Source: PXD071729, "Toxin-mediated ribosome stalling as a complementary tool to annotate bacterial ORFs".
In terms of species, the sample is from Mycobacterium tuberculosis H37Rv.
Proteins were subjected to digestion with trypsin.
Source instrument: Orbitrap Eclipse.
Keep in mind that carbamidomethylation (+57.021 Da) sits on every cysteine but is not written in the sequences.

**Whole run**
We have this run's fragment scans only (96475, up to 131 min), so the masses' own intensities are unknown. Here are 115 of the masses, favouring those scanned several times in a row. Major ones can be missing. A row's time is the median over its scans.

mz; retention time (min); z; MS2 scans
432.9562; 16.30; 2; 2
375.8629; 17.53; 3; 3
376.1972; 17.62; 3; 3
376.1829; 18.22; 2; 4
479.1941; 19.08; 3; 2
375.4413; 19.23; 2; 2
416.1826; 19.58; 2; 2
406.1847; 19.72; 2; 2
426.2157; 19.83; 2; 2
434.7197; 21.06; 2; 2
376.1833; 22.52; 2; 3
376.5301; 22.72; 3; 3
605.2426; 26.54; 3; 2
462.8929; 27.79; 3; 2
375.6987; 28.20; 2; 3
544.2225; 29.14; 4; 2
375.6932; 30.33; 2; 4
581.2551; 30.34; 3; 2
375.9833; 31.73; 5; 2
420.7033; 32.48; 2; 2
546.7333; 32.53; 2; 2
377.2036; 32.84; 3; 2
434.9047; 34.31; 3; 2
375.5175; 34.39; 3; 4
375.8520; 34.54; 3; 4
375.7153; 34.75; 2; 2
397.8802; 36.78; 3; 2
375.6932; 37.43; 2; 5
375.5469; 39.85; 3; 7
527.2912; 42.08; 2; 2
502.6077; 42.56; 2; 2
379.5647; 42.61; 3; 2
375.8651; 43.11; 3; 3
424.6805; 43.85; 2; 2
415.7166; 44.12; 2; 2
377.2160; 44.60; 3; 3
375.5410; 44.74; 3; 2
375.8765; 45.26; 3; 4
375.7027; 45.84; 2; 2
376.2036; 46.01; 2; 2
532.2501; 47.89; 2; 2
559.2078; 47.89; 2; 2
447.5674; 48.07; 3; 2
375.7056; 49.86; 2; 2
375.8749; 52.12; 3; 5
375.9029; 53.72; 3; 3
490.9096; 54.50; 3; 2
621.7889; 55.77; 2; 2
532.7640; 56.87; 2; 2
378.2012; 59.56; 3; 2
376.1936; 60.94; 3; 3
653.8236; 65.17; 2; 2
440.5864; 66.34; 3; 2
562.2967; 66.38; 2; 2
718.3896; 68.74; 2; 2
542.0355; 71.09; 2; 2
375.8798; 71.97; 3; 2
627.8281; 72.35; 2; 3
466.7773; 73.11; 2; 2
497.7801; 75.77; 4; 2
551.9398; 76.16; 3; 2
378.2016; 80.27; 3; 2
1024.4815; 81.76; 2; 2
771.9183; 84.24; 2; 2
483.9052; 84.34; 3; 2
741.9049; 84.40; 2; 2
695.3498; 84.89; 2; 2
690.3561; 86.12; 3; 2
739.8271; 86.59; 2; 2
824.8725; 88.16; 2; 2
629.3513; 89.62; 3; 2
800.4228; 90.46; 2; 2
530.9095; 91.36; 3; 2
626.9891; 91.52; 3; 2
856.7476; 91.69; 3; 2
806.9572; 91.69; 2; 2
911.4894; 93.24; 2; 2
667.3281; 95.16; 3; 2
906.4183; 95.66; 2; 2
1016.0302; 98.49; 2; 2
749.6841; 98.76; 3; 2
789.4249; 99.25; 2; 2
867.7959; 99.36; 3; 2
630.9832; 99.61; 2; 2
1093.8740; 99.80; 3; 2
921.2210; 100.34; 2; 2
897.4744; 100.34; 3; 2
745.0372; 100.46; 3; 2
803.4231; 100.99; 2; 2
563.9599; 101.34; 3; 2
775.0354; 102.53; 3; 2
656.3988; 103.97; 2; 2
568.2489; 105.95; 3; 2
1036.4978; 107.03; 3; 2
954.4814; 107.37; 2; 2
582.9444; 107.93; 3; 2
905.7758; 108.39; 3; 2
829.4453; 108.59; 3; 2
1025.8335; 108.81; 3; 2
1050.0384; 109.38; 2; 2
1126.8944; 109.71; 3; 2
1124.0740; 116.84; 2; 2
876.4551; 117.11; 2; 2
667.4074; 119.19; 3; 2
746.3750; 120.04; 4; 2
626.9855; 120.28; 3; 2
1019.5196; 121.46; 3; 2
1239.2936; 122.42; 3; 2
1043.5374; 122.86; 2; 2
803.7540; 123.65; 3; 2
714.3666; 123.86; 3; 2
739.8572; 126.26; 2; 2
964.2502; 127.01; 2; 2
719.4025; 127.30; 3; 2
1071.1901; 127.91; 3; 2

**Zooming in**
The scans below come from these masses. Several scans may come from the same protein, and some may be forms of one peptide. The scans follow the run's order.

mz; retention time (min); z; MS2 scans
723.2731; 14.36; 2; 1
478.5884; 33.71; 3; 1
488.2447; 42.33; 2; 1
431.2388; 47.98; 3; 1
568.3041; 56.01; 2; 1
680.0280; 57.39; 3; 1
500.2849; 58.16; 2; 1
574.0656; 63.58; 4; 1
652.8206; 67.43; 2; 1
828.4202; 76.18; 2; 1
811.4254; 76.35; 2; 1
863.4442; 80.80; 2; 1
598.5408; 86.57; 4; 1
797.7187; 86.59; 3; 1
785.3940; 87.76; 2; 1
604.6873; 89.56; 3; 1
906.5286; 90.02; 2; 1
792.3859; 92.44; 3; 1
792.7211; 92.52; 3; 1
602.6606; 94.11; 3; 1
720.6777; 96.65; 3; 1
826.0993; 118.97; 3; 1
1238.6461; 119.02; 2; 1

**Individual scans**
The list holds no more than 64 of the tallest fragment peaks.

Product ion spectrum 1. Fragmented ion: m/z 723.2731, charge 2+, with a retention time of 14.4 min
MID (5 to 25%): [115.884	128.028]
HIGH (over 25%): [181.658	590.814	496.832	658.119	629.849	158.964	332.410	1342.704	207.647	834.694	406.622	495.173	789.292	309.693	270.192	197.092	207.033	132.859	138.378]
Peak labels: nothing assigned
What it could be: none found

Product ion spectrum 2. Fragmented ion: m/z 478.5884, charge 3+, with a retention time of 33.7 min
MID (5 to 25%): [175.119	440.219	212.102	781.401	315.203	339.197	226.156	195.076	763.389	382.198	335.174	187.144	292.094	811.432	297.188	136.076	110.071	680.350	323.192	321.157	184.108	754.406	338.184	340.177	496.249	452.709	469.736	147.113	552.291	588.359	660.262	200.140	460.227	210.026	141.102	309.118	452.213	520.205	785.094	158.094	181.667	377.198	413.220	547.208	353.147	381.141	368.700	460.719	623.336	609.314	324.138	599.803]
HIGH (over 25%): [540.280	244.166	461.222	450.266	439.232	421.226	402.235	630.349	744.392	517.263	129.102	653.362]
Peak labels: imm H (110.071) | imm Y (136.076) | y1-NH3 (158.094) | y1 (175.119) | b2 (200.140) | y2-NH3 (321.157) | y2 (338.184) | y6-H2O++ (368.700) | b4-NH3 (377.198) | b9-H2O++ (382.198) | y3-H2O (421.226) | y3 (439.232) | y4 (540.280) | b6 (552.291) | b7 (623.336) | y5 (653.362) | b8 (680.350) | y6 (754.406) | b9-H2O (763.389) | b9 (781.401) | y7 (811.432)
What it could be:
- AKHGSAAGTLTTYR: 0.99
Source protein: (3R)-3-[(carboxymethyl)amino]fatty acid oxygenase/decarboxylase (Rv0097, P9WG83)
Probable second peptide in the scan: NPNLDSAPK, charge 2, m/z 478.25; its peaks: y1 (147.113) | b2 (212.102) | y2 (244.166) | y3 (315.203) | y4 (402.235) | y5 (517.263) | y6 (630.349) | y7 (744.392)

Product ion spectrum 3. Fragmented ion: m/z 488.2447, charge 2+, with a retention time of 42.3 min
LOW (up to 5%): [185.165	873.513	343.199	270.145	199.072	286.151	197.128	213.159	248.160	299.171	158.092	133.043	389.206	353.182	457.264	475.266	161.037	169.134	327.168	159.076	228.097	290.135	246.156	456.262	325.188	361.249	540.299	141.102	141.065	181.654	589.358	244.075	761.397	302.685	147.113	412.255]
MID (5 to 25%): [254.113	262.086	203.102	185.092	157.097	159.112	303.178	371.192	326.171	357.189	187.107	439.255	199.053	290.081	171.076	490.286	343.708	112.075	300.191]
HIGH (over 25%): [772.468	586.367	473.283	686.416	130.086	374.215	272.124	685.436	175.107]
Peak labels: y1-NH3 (130.086) | a1 (133.043) | y1 (147.113) | y2 (248.160) | a2 (262.086) | b2 (290.081) | y6++ (343.708) | y3 (361.249) | y4 (490.286) | y5 (589.358)
What it could be:
- CEPVELTK: 0.99
Source protein: ATP-dependent Clp protease ATP-binding subunit ClpX (clpX, P9WPB9)
Probable second peptide in the scan: TTSVIVAGAR, charge 2, m/z 487.79; its peaks: b2 (203.102) | y2 (246.156) | b3 (290.135) | y3 (303.178) | y4 (374.215) | b4 (389.206) | y5 (473.283) | y6 (586.367) | y7 (685.436) | y8 (772.468) | y9 (873.513)

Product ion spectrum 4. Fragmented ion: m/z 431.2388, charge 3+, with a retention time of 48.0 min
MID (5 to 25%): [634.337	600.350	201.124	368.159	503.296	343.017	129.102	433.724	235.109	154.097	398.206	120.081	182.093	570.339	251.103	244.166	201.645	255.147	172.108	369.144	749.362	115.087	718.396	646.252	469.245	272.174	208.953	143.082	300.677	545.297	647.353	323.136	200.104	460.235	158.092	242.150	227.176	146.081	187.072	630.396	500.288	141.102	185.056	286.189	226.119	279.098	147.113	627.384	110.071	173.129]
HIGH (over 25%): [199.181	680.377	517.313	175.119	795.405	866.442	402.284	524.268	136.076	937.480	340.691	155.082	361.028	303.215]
Peak labels: int(AA-CO) (115.087) | imm Y (136.076) | int(AA) (143.082) | y1-NH3 (158.092) | int(QA-CO) (172.108) | y1 (175.119) | int(AD) (187.072) | a2 (199.181) | int(QA) (200.104) | y3++ (201.645) | b2 (227.176) | int(IQ) (242.150) | int(DY-CO) (251.103) | int(DY) (279.098) | y2-NH3 (286.189) | y2 (303.215) | y5++ (340.691) | y6++ (398.206) | y3 (402.284) | y7++ (433.724) | y8-H2O++ (460.235) | y8++ (469.245) | y4-NH3 (500.288) | y4 (517.313) | y9-H2O++ (524.268) | y5 (680.377) | y6 (795.405) | y7 (866.442) | y8 (937.480)
What it could be:
- LIQAADYDVKR: 0.99
Source protein: ATP-dependent Clp protease ATP-binding subunit ClpX (clpX, P9WPB9)

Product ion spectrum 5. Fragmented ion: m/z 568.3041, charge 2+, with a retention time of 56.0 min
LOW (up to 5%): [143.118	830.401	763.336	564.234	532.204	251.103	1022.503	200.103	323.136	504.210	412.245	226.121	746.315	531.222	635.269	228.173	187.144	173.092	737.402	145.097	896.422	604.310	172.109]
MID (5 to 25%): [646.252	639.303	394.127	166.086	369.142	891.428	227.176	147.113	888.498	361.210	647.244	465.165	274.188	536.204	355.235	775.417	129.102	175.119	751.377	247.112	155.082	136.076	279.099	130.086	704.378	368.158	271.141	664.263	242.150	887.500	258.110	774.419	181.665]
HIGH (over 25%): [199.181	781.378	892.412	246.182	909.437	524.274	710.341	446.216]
Relative to scan 4, the neutral mass is about 156.10 Da lighter. Shared peaks include that scan's b2. Moved by the same mass: that scan's y2 to 147.113 (y1 here), y3 to 246.182 (y2 here), y4 to 361.210 (y3 here), y5 to 524.274 (y4 here), y6 to 639.303 (y5 here).
Peak labels: y1-H2O (129.102) | y1-NH3 (130.086) | imm Y (136.076) | y1 (147.113) | int(QA-CO) (172.109) | a2 (199.181) | int(QA) (200.103) | b2 (227.176) | y2-H2O (228.173) | int(IQ) (242.150) | y2 (246.182) | int(DY-CO) (251.103) | int(AAD) (258.110) | int(QAA) (271.141) | int(DY) (279.099) | b3 (355.235) | y3 (361.210) | int(DYD) (394.127) | y8-H2O++ (446.216) | int(ADYD) (465.165) | y4 (524.274) | y5 (639.303) | y6 (710.341) | y7 (781.378) | y8-H2O (891.428) | y8-NH3 (892.412) | y8 (909.437)
What it could be:
- LIQAADYDVK: 0.99
Source protein: ATP-dependent Clp protease ATP-binding subunit ClpX (clpX, P9WPB9)

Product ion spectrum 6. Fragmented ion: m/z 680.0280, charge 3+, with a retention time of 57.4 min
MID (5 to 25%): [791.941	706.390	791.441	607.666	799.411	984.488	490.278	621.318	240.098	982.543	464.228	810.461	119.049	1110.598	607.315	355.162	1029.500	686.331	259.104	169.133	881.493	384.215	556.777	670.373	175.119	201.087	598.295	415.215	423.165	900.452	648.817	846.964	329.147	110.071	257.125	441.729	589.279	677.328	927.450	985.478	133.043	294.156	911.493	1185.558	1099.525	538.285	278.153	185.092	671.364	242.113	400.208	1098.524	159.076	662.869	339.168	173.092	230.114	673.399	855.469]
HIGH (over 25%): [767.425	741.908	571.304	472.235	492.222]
Peak labels: imm H (110.071) | a2 (173.092) | y1 (175.119) | b2 (201.087) | b3 (329.147) | y11++ (662.869) | y5 (673.399) | y12++ (706.390) | y13++ (741.908) | y14++ (791.441) | y14++ isotope (791.941) | y6 (810.461) | y15-NH3++ (846.964) | y15++ (855.469) | y7 (881.493) | y8 (982.543) | y9 (1110.598)
What it could be:
- AEQQVASTLQTAHEQLKR: 0.99
Source protein: ATP synthase subunit b (atpF, P9WPV5)

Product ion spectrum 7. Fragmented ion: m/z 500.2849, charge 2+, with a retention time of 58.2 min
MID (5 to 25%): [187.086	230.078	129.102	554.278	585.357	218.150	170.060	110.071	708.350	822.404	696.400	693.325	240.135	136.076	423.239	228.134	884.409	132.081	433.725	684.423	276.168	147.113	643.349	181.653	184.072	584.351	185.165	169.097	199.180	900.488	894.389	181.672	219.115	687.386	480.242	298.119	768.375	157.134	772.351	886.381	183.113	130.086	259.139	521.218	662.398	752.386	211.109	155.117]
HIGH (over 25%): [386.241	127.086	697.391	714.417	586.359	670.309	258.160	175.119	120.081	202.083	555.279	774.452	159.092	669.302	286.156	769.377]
Peak labels: y1-H2O (129.102) | y1-NH3 (130.086) | y1 (147.113) | imm W (159.092) | y2 (218.150) | int(PAA) (240.135) | a2 (258.160) | b2 (286.156) | y4 (386.241) | y6 (586.359) | y7-H2O (696.400) | y7-NH3 (697.391) | y7 (714.417) | y8 (900.488)
What it could be:
- VWQSLPAAK: 0.99
Source protein: (3R)-3-[(carboxymethyl)amino]fatty acid oxygenase/decarboxylase (Rv0097, P9WG83)
Probable second peptide in the scan: NDVDMFTR, charge 2, m/z 499.22; its peaks: y1 (175.119) | b2 (230.078) | y2 (276.168) | y3 (423.239) | y4 (554.278) | y5 (669.302) | y6 (768.375)

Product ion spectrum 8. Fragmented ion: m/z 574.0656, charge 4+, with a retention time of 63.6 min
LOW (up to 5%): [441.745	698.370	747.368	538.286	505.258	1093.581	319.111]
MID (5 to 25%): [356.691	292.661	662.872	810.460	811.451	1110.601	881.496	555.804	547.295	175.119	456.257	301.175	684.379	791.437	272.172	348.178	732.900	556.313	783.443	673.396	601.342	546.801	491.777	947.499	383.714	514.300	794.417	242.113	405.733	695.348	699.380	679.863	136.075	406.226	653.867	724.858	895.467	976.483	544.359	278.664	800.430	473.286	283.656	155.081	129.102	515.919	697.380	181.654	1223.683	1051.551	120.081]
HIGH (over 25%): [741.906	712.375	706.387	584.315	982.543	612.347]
Against scan 6, this peptide measures about 255.17 Da heavier. Recurring here: scan 6's y6, y7, y8, y9, y11++, y12++, y13++ and y14++. Shifted by that mass: scan 6's b2 to 456.257 (b4 here), b3 to 584.315 (b5 here).
Peak labels: b2-NH3++ (120.081) | y1 (175.119) | b5-H2O++ (283.656) | b5++ (292.661) | b6-NH3++ (348.178) | b6++ (356.691) | y6++ (405.733) | b7++ (406.226) | b8++ (441.745) | b4 (456.257) | y8++ (491.777) | y4 (544.359) | y9-H2O++ (546.801) | y9-NH3++ (547.295) | y9++ (555.804) | b5 (584.315) | y10++ (612.347) | y11-H2O++ (653.867) | y11++ (662.872) | y5 (673.396) | a6 (684.379) | b6-NH3 (695.348) | y12-H2O++ (697.380) | b13-NH3++ (698.370) | y12++ (706.387) | b6 (712.375) | y13-H2O++ (732.900) | y13++ (741.906) | a7 (783.443) | y14++ (791.437) | b7-NH3 (794.417) | y6 (810.460) | b7 (811.451) | y7 (881.496) | y8 (982.543) | b19-NH3++ (1051.551) | y9-NH3 (1093.581) | y9 (1110.601) | y10 (1223.683)
What it could be:
- VRAEQQVASTLQTAHEQLKR: 0.99
Source protein: ATP synthase subunit b (atpF, P9WPV5)

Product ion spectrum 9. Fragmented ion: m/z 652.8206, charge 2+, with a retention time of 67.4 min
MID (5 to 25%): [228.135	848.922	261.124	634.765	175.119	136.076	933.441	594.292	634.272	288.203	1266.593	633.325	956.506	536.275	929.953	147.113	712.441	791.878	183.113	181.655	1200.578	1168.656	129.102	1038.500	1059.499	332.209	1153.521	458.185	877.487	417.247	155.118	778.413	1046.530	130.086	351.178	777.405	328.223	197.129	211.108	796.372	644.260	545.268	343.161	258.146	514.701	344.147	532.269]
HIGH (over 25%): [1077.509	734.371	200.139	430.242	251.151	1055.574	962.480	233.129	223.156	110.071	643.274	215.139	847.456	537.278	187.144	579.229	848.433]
Peak labels: y1 (175.119) | a2 (200.139) | b2-NH3 (211.108) | b2 (228.135) | y2 (288.203) | b3 (343.161) | int(LDD) (344.147) | y3 (417.247) | b4 (458.185) | y4 (532.269) | y5 (633.325) | y6 (734.371) | y7 (847.456) | y8 (962.480) | y9-H2O (1059.499) | y9 (1077.509)
What it could be:
- NLDDITTDEIR: 0.99
Source protein: (3R)-3-[(carboxymethyl)amino]fatty acid oxygenase/decarboxylase (Rv0097, P9WG83)
Probable second peptide in the scan: HLVDEPQNLIK, charge 2, m/z 653.36; its peaks: y1 (147.113) | b2 (251.151) | b5 (594.292) | y6 (712.441) | b8 (933.441) | y8 (956.506) | b9 (1046.530) | y9 (1055.574) | y10 (1168.656)

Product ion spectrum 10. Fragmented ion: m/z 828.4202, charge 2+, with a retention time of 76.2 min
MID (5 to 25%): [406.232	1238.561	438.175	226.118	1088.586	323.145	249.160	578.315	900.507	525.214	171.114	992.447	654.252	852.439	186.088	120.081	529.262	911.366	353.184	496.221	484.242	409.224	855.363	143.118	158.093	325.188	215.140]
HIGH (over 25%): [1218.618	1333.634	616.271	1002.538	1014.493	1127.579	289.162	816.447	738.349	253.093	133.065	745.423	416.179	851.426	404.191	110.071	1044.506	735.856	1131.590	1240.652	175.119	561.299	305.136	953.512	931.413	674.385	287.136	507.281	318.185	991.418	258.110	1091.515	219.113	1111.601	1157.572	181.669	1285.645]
Peak labels: b3 (287.136) | y4 (406.232) | b4 (416.179) | y5 (507.281) | b5 (529.262) | y6 (578.315) | y7 (738.349) | y8 (851.426) | y9 (1014.493) | y10 (1127.579) | y11 (1240.652)
What it could be:
- TGQEILYICATGTTK: 0.99
Source protein: (3R)-3-[(carboxymethyl)amino]fatty acid oxygenase/decarboxylase (Rv0097, P9WG83)
Probable second peptide in the scan: GQHDSEWAAISEVAR, charge 2, m/z 828.39; its peaks: y1 (175.119) | b2 (186.088) | b3 (323.145) | b4 (438.175) | y5 (561.299) | b6 (654.252) | y6 (674.385) | y7 (745.423) | b8 (911.366) | y9 (1002.538) | y11 (1218.618) | y12 (1333.634)

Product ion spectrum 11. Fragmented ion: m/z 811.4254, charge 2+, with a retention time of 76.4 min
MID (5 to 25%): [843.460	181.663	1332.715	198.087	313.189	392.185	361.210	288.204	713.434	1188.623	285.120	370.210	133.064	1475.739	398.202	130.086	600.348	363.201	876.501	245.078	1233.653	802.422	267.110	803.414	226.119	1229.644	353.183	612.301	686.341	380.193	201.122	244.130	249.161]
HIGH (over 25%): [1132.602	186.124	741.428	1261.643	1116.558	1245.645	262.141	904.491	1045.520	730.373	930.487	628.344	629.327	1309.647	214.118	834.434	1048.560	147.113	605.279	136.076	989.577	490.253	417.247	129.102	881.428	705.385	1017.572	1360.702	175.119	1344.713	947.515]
Peak labels: y1-H2O (129.102) | y1-NH3 (130.086) | imm Y (136.076) | y1 (147.113) | y2-H2O (244.130) | y2 (262.141) | y3 (361.210) | int(YID) (392.185) | y4 (490.253) | a6 (600.348) | y5 (605.279) | b6 (628.344) | a7 (713.434) | b7 (741.428) | prec-H2O++ (802.422) | a8 (876.501) | y7 (881.428) | b8 (904.491) | a9 (989.577) | b9 (1017.572) | b10 (1132.602) | a11 (1233.653) | b11 (1261.643) | a12 (1332.715) | b12 (1360.702) | b13 (1475.739)
What it could be:
- RAETGIIYIDEVDK: 0.99
Source protein: ATP-dependent Clp protease ATP-binding subunit ClpX (clpX, P9WPB9)
Probable second peptide in the scan: NVVGGM(+15.99)TLEQTLTSR, charge 2, m/z 811.42; its peaks: y1 (175.119) | b2 (214.118) | b3 (313.189) | y3 (363.201) | b4 (370.210) | y7 (834.434) | y8 (947.515) | y9 (1048.560) | y12 (1309.647)

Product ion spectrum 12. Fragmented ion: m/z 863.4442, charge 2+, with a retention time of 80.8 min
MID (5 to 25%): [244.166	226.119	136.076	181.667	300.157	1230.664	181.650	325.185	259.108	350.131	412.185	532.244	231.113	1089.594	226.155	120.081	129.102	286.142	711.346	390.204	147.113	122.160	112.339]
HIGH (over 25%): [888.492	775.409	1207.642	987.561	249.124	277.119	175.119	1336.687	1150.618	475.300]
Peak labels: imm F (120.081) | imm Y (136.076) | y1 (175.119) | a2 (249.124) | b2-H2O (259.108) | b2 (277.119) | int(LEG) (300.157) | b3 (390.204) | y4 (475.300) | y7 (775.409) | y8 (888.492) | y9 (987.561) | y10 (1150.618) | y11 (1207.642) | y12 (1336.687)
What it could be:
- EFLEGYVIGQDTAKR: 0.99
Source protein: ATP-dependent Clp protease ATP-binding subunit ClpX (clpX, P9WPB9)

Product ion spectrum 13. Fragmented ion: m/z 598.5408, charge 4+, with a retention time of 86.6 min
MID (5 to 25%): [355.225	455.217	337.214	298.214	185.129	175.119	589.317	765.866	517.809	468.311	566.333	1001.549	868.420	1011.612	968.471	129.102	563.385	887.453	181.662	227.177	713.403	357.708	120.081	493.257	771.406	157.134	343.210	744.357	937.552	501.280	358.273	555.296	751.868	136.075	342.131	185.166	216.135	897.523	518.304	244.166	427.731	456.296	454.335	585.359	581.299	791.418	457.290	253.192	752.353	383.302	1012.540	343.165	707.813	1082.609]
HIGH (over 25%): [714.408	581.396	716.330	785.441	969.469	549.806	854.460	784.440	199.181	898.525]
Peak labels: imm F (120.081) | y1-H2O (129.102) | b2 (216.135) | y6++ (357.708) | b13-NH3++ (707.813) | y6 (714.408) | b13++ (716.330) | b14++ (765.866)
What it could be:
- SKAEIDTTDHFADVM(+15.99)PEDLIK: 0.60
Source protein: ATP-dependent Clp protease ATP-binding subunit ClpX (clpX, P9WPB9), if the peptide is right
Probable second peptide in the scan: LALLAEQLPAR, charge 2, m/z 597.86; its peaks: y1 (175.119) | b2 (185.129) | b3 (298.214) | y3 (343.210) | y4 (456.296) | y6 (713.403) | y7 (784.440) | y8 (897.523)

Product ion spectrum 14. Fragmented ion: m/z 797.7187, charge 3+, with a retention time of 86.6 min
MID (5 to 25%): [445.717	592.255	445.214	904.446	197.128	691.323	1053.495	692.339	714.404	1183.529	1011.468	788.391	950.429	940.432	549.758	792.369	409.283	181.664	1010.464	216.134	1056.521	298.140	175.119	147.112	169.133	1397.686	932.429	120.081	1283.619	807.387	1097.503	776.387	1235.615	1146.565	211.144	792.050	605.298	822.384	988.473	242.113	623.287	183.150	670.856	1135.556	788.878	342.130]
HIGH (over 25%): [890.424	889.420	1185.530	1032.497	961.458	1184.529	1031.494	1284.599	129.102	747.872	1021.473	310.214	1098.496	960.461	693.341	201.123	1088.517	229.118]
Peak labels: imm F (120.081) | y1-H2O (129.102) | y1 (147.112) | b2 (216.134) | b10++ (549.758) | b11++ (623.287) | y6 (714.404) | prec-CH4SO+++ (776.387) | prec-NH3+++ (792.050) | b9 (961.458) | y17++ (988.473) | y19++ (1088.517) | b10 (1098.496) | y10 (1146.565)
What it could be:
- SKAEIDTTDHFADVM(+15.99)PEDLIK: 0.90
Source protein: ATP-dependent Clp protease ATP-binding subunit ClpX (clpX, P9WPB9)
Probable second peptide in the scan: VESVSEGVLVTGTVAAPTVGECAR, charge 3, m/z 796.74; its peaks: y1 (175.119) | b2 (229.118) | y5 (592.255) | y6 (691.323) | y7 (792.369) | y8 (889.420) | y9 (960.461) | y10 (1031.494)

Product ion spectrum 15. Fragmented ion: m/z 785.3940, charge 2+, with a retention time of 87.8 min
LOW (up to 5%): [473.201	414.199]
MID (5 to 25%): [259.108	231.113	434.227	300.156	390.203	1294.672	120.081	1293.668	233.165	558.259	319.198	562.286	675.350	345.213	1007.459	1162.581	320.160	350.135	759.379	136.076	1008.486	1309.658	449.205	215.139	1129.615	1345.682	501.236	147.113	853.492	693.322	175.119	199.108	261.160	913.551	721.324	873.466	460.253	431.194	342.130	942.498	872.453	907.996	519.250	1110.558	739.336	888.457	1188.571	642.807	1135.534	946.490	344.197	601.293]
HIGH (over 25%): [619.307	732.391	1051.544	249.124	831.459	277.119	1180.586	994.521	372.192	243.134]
Compared with scan 12, this peptide measures about 156.10 Da lighter. Shared peaks include that scan's b2 and b3. Shifted by that mass: scan 12's y4 to 319.198 (y3 here), y7 to 619.307 (y6 here), y8 to 732.391 (y7 here), y9 to 831.459 (y8 here), y10 to 994.521 (y9 here).
Peak labels: imm F (120.081) | imm Y (136.076) | y1 (147.113) | int(LE-CO) (215.139) | int(FL-CO) (233.165) | int(LE) (243.134) | a2 (249.124) | b2-H2O (259.108) | int(FL) (261.160) | b2 (277.119) | int(LEG) (300.156) | y3 (319.198) | int(GYV) (320.160) | int(EGY) (350.135) | b3-H2O (372.192) | b3 (390.203) | int(IGQD) (414.199) | y4 (434.227) | int(EGYV) (449.205) | b4-H2O (501.236) | b4 (519.250) | b5-H2O (558.259) | y5 (562.286) | y6-H2O (601.293) | y6 (619.307) | b6-H2O (721.324) | y7 (732.391) | b6 (739.336) | y8 (831.459) | y9 (994.521) | y10 (1051.544) | y11-H2O (1162.581) | y11 (1180.586) | y12 (1293.668) | y12 isotope (1294.672)
What it could be:
- EFLEGYVIGQDTAK: 0.99
Source protein: ATP-dependent Clp protease ATP-binding subunit ClpX (clpX, P9WPB9)

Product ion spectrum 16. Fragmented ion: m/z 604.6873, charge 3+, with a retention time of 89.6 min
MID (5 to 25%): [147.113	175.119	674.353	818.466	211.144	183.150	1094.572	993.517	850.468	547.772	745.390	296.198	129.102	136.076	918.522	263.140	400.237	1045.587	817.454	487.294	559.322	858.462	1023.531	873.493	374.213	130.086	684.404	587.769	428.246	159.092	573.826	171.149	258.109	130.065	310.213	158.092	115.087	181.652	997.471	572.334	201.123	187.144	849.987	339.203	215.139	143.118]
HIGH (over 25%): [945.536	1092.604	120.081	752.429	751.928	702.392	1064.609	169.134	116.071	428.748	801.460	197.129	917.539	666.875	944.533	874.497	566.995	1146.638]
Peak labels: y1-H2O (129.102) | y1-NH3 (130.086) | y1 (147.113) | a2 (183.150) | b2 (211.144) | y4-NH3++ (215.139) | int(PVV) (296.198) | b3 (310.213) | y16+++ (566.995) | y10++ (573.826) | y12++ (666.875) | y13++ (702.392) | y14++ (751.928) | y14++ isotope (752.429) | y15++ (801.460) | y7 (818.466) | y16++ (849.987) | y9 (1045.587) | b11-NH3 (1092.604) | y10 (1146.638)
What it could be:
- LPVVASVTNLDKESLVK: 0.99
Source protein: ATP-dependent Clp protease ATP-binding subunit ClpX (clpX, P9WPB9)

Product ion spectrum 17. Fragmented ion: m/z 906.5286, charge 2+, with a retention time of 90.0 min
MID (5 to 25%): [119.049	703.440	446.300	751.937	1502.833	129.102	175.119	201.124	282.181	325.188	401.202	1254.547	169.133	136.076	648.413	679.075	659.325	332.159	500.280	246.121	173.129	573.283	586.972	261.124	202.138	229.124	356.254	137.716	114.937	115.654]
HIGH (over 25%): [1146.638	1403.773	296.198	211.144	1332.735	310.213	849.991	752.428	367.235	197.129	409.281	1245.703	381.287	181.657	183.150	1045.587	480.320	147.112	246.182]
Same neutral mass as scan 16, in a different charge state and at about the same time. The peaks in common include scan 16's b2, b3, y1, y9, y10, y14++ and y16++.
Peak labels: y1-H2O (129.102) | y1 (147.112) | int(PV-CO) (169.133) | int(VT-CO) (173.129) | a2 (183.150) | int(PV) (197.129) | int(VT) (201.124) | b2 (211.144) | y2 (246.182) | int(PVV) (296.198) | b3 (310.213) | int(PVVA) (367.235) | a4 (381.287) | b4 (409.281) | y4 (446.300) | b5 (480.320) | b7-H2O (648.413) | y6 (703.440) | y14++ (751.937) | y16++ (849.991) | y9 (1045.587) | y10 (1146.638) | y11 (1245.703) | y12 (1332.735) | y13 (1403.773) | y14 (1502.833)
What it could be:
- LPVVASVTNLDKESLVK: 0.99
Source protein: ATP-dependent Clp protease ATP-binding subunit ClpX (clpX, P9WPB9)

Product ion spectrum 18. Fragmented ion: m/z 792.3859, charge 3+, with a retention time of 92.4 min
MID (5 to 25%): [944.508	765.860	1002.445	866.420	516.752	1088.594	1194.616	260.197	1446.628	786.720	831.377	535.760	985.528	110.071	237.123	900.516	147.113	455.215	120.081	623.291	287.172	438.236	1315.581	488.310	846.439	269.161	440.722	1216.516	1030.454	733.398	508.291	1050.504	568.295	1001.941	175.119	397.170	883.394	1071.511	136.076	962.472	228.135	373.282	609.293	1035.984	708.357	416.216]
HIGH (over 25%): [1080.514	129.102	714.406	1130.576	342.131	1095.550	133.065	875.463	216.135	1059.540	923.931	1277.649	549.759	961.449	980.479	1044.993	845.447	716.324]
Against scan 14, this peptide measures about 16.00 Da lighter. Shared peaks include scan 14's b2, b9, b10++, b11++, y1 and y6. Moved by the same mass, divided by the ion's charge: that scan's y10 to 1130.576, y17++ to 980.479, y19++ to 1080.514.
Peak labels: imm H (110.071) | imm F (120.081) | y1-H2O (129.102) | y1 (147.113) | b2 (216.135) | y2 (260.197) | b3-H2O (269.161) | b3 (287.172) | int(PED) (342.131) | y3 (373.282) | b4 (416.216) | int(PEDL) (455.215) | y4 (488.310) | b10++ (549.759) | int(PEDLI) (568.295) | b11++ (623.291) | y6 (714.406) | b13++ (716.324) | b14++ (765.860) | prec-NH3+++ (786.720) | b15++ (831.377) | y7 (845.447) | y15++ (866.420) | y16++ (923.931) | y8 (944.508) | b9 (961.449) | y17++ (980.479) | b18++ (1001.941) | b18++ isotope (1002.445) | y18-H2O++ (1035.984) | y18++ (1044.993) | y9 (1059.540) | y19-H2O++ (1071.511) | y19++ (1080.514) | y10 (1130.576) | y11 (1277.649)
What it could be:
- SKAEIDTTDHFADVMPEDLIK: 0.99
Source protein: ATP-dependent Clp protease ATP-binding subunit ClpX (clpX, P9WPB9)
Probable second peptide in the scan: HGTVIGPAM(+15.99)TSLVGYPELTPYR, charge 3, m/z 792.41; its peaks: y1 (175.119) | b5 (508.291) | b8 (733.398) | y7 (875.463) | y9 (1095.550) | y10 (1194.616)

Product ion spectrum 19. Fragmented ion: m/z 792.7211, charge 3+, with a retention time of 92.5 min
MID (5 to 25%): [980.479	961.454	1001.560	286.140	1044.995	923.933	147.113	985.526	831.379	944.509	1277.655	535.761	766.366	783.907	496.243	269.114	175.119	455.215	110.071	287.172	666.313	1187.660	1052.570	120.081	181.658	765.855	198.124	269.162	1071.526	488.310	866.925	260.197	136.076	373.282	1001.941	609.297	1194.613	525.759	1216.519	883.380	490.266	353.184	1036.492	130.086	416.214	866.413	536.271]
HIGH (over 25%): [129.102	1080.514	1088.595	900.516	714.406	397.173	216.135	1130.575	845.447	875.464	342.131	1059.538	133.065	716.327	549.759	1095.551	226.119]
Peak labels: imm H (110.071) | imm F (120.081) | y1-H2O (129.102) | y1-NH3 (130.086) | y1 (147.113) | b2-H2O (198.124) | b2 (216.135) | y2 (260.197) | b3-H2O (269.162) | int(ADV) (286.140) | b3 (287.172) | int(PED) (342.131) | y3 (373.282) | b4 (416.214) | int(PEDL) (455.215) | y4 (488.310) | b10++ (549.759) | y6 (714.406) | b13++ (716.327) | b14++ (765.855) | b15++ (831.379) | y7 (845.447) | y15++ (866.413) | y16++ (923.933) | y8 (944.509) | b9 (961.454) | y17++ (980.479) | b18++ (1001.941) | y18-NH3++ (1036.492) | y18++ (1044.995) | y9 (1059.538) | y19++ (1080.514) | y10 (1130.575) | y11 (1277.655)
What it could be:
- SKAEIDTTDHFADVMPEDLIK picked at isotope +1: 0.99
Source protein: ATP-dependent Clp protease ATP-binding subunit ClpX (clpX, P9WPB9)

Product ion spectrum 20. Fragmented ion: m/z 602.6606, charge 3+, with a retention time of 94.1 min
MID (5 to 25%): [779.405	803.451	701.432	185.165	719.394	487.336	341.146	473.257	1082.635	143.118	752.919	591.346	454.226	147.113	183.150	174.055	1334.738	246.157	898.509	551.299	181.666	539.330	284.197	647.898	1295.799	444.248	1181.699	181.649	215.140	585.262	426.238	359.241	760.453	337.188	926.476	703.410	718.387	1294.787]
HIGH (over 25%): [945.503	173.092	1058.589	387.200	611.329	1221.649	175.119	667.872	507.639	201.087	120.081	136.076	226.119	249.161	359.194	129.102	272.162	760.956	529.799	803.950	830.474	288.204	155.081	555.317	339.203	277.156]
Peak labels: imm Y (136.076) | a2 (173.092) | y1 (175.119) | b2 (201.087) | y2 (246.157) | int(IY-CO) (249.161) | int(TGI) (272.162) | int(IY) (277.156) | int(GII) (284.197) | b4-H2O (341.146) | y3 (359.241) | b5-H2O (454.226) | y8++ (473.257) | y4 (487.336) | y9++ (529.799) | y10++ (611.329) | y11++ (667.872) | y6 (701.432) | y13++ (752.919) | y14++ (803.451) | y14++ isotope (803.950) | y7 (830.474) | y8 (945.503) | y9 (1058.589) | y10 (1221.649) | y11 (1334.738)
What it could be:
- AETGIIYIDEVDKIAR: 0.99
Source protein: ATP-dependent Clp protease ATP-binding subunit ClpX (clpX, P9WPB9)

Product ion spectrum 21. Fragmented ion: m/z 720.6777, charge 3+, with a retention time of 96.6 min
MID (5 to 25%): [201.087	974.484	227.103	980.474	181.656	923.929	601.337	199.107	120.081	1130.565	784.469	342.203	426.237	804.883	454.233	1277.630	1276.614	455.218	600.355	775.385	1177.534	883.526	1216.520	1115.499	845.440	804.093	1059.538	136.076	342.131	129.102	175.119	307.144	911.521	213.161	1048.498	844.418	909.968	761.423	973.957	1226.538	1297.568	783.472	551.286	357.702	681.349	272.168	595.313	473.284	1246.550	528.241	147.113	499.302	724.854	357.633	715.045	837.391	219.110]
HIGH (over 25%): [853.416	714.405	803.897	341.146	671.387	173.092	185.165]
Compared with scan 18, the neutral mass is about 215.12 Da lighter. The peaks in common include scan 18's y1, y6, y7, y9, y10, y11, y16++ and y17++. Moved by the same mass: scan 18's b4 to 201.087 (b2 here).
Peak labels: imm F (120.081) | y1-H2O (129.102) | y1 (147.113) | a2 (173.092) | b2 (201.087) | int(PED) (342.131) | int(DLI) (342.203) | y6++ (357.702) | y6 (714.405) | y7 (845.440) | y16++ (923.929) | y17++ (980.474) | y9 (1059.538) | y10 (1130.565) | b11 (1216.520) | y11 (1277.630) | b12-H2O (1297.568)
What it could be:
- AEIDTTDHFADVMPEDLIK: 0.99
Source protein: ATP-dependent Clp protease ATP-binding subunit ClpX (clpX, P9WPB9)
Probable second peptide in the scan: VAAQELTGYDEVVLATGVAPR, charge 3, m/z 720.38; its peaks: y1 (175.119) | y5 (499.302) | y7 (671.387) | y8 (784.469) | b10 (1048.498) | b11 (1177.534)

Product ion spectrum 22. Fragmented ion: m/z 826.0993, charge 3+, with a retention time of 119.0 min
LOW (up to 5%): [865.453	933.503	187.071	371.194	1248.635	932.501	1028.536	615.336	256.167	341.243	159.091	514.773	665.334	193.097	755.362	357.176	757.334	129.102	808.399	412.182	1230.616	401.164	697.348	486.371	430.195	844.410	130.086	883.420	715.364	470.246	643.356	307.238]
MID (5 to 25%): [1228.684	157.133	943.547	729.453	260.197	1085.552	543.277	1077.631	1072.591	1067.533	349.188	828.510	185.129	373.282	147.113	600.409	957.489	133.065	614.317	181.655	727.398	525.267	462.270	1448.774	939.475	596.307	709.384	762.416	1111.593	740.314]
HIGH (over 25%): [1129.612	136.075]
Peak labels: y1-H2O (129.102) | y1-NH3 (130.086) | imm Y (136.075) | y1 (147.113) | a2 (157.133) | b2 (185.129) | int(AD) (187.071) | b3 (256.167) | y2 (260.197) | int(ENI) (357.176) | b4 (371.194) | y3 (373.282) | y4 (486.371) | b6-H2O (525.267) | b6 (543.277) | b7-H2O (596.307) | y5 (600.409) | b7 (614.317) | b8-H2O (709.384) | b8 (727.398) | y6 (729.453) | y7 (828.510) | b10-H2O (939.475) | y8 (943.547) | b10 (957.489) | b11 (1028.536) | b12-H2O (1067.533) | y9 (1072.591) | b12 (1085.552) | y10-H2O (1111.593) | y10 (1129.612) | y11 (1228.684) | b13-H2O (1230.616) | y13 (1448.774)
What it could be:
- AIADATALTEAGYVGEDVENILLK: 0.99
Source protein: ATP-dependent Clp protease ATP-binding subunit ClpX (clpX, P9WPB9)

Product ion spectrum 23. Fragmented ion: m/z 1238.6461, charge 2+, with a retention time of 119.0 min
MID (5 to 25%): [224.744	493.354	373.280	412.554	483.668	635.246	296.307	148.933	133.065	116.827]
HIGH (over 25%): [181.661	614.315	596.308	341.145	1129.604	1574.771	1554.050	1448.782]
The same neutral mass as scan 22, at another charge and at about the same time. Shared peaks include that scan's b7, y3, y10 and y13.
Peak labels: y3 (373.280) | b7-H2O (596.308) | b7 (614.315) | y10 (1129.604) | y13 (1448.782)
What it could be:
- AIADATALTEAGYVGEDVENILLK: 0.60
Source protein: ATP-dependent Clp protease ATP-binding subunit ClpX (clpX, P9WPB9), if the peptide is right

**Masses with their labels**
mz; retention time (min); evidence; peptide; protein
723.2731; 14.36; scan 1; unassigned; -
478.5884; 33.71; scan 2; AKHGSAAGTLTTYR; Rv0097
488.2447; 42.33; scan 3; CEPVELTK; clpX
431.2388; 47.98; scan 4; LIQAADYDVKR; clpX
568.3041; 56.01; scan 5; LIQAADYDVK; clpX
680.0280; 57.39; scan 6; AEQQVASTLQTAHEQLKR; atpF
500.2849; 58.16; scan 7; VWQSLPAAK; Rv0097
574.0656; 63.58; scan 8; VRAEQQVASTLQTAHEQLKR; atpF
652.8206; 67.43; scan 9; NLDDITTDEIR; Rv0097
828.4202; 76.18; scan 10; TGQEILYICATGTTK; Rv0097
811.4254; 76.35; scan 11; RAETGIIYIDEVDK; clpX
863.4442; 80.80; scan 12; EFLEGYVIGQDTAKR; clpX
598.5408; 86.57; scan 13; SKAEIDTTDHFADVM(+15.99)PEDLIK (uncertain); clpX, if the peptide is right
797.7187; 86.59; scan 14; SKAEIDTTDHFADVM(+15.99)PEDLIK; clpX
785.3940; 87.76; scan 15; EFLEGYVIGQDTAK; clpX
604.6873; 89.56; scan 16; LPVVASVTNLDKESLVK; clpX
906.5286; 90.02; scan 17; LPVVASVTNLDKESLVK; clpX
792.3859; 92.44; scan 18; SKAEIDTTDHFADVMPEDLIK; clpX
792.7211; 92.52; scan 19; SKAEIDTTDHFADVMPEDLIK picked at isotope +1; clpX
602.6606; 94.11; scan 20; AETGIIYIDEVDKIAR; clpX
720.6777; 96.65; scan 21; AEIDTTDHFADVMPEDLIK; clpX
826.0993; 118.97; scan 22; AIADATALTEAGYVGEDVENILLK; clpX
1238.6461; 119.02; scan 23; AIADATALTEAGYVGEDVENILLK (uncertain); clpX, if the peptide is right

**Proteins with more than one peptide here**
- Scans 2, 7, 9 and 10: 4 peptides of (3R)-3-[(carboxymethyl)amino]fatty acid oxygenase/decarboxylase (Rv0097, P9WG83). These scans cover residues 21-31, 132-140, 193-207 and 262-275 of its 289 residues.
- Scans 3, 4, 5, 11, 12, 14, 15, 16, 17, 18, 19, 20, 21 and 22: 11 peptides of ATP-dependent Clp protease ATP-binding subunit ClpX (clpX, P9WPB9). These scans cover residues 69-83, 107-114, 143-193, 277-297 and 308-324 of its 426 residues. Scans 13 and 23 may belong here too.
- Scans 6 and 8: 2 peptides of ATP synthase subunit b (atpF, P9WPV5). These scans cover residues 116-135 of its 171 residues.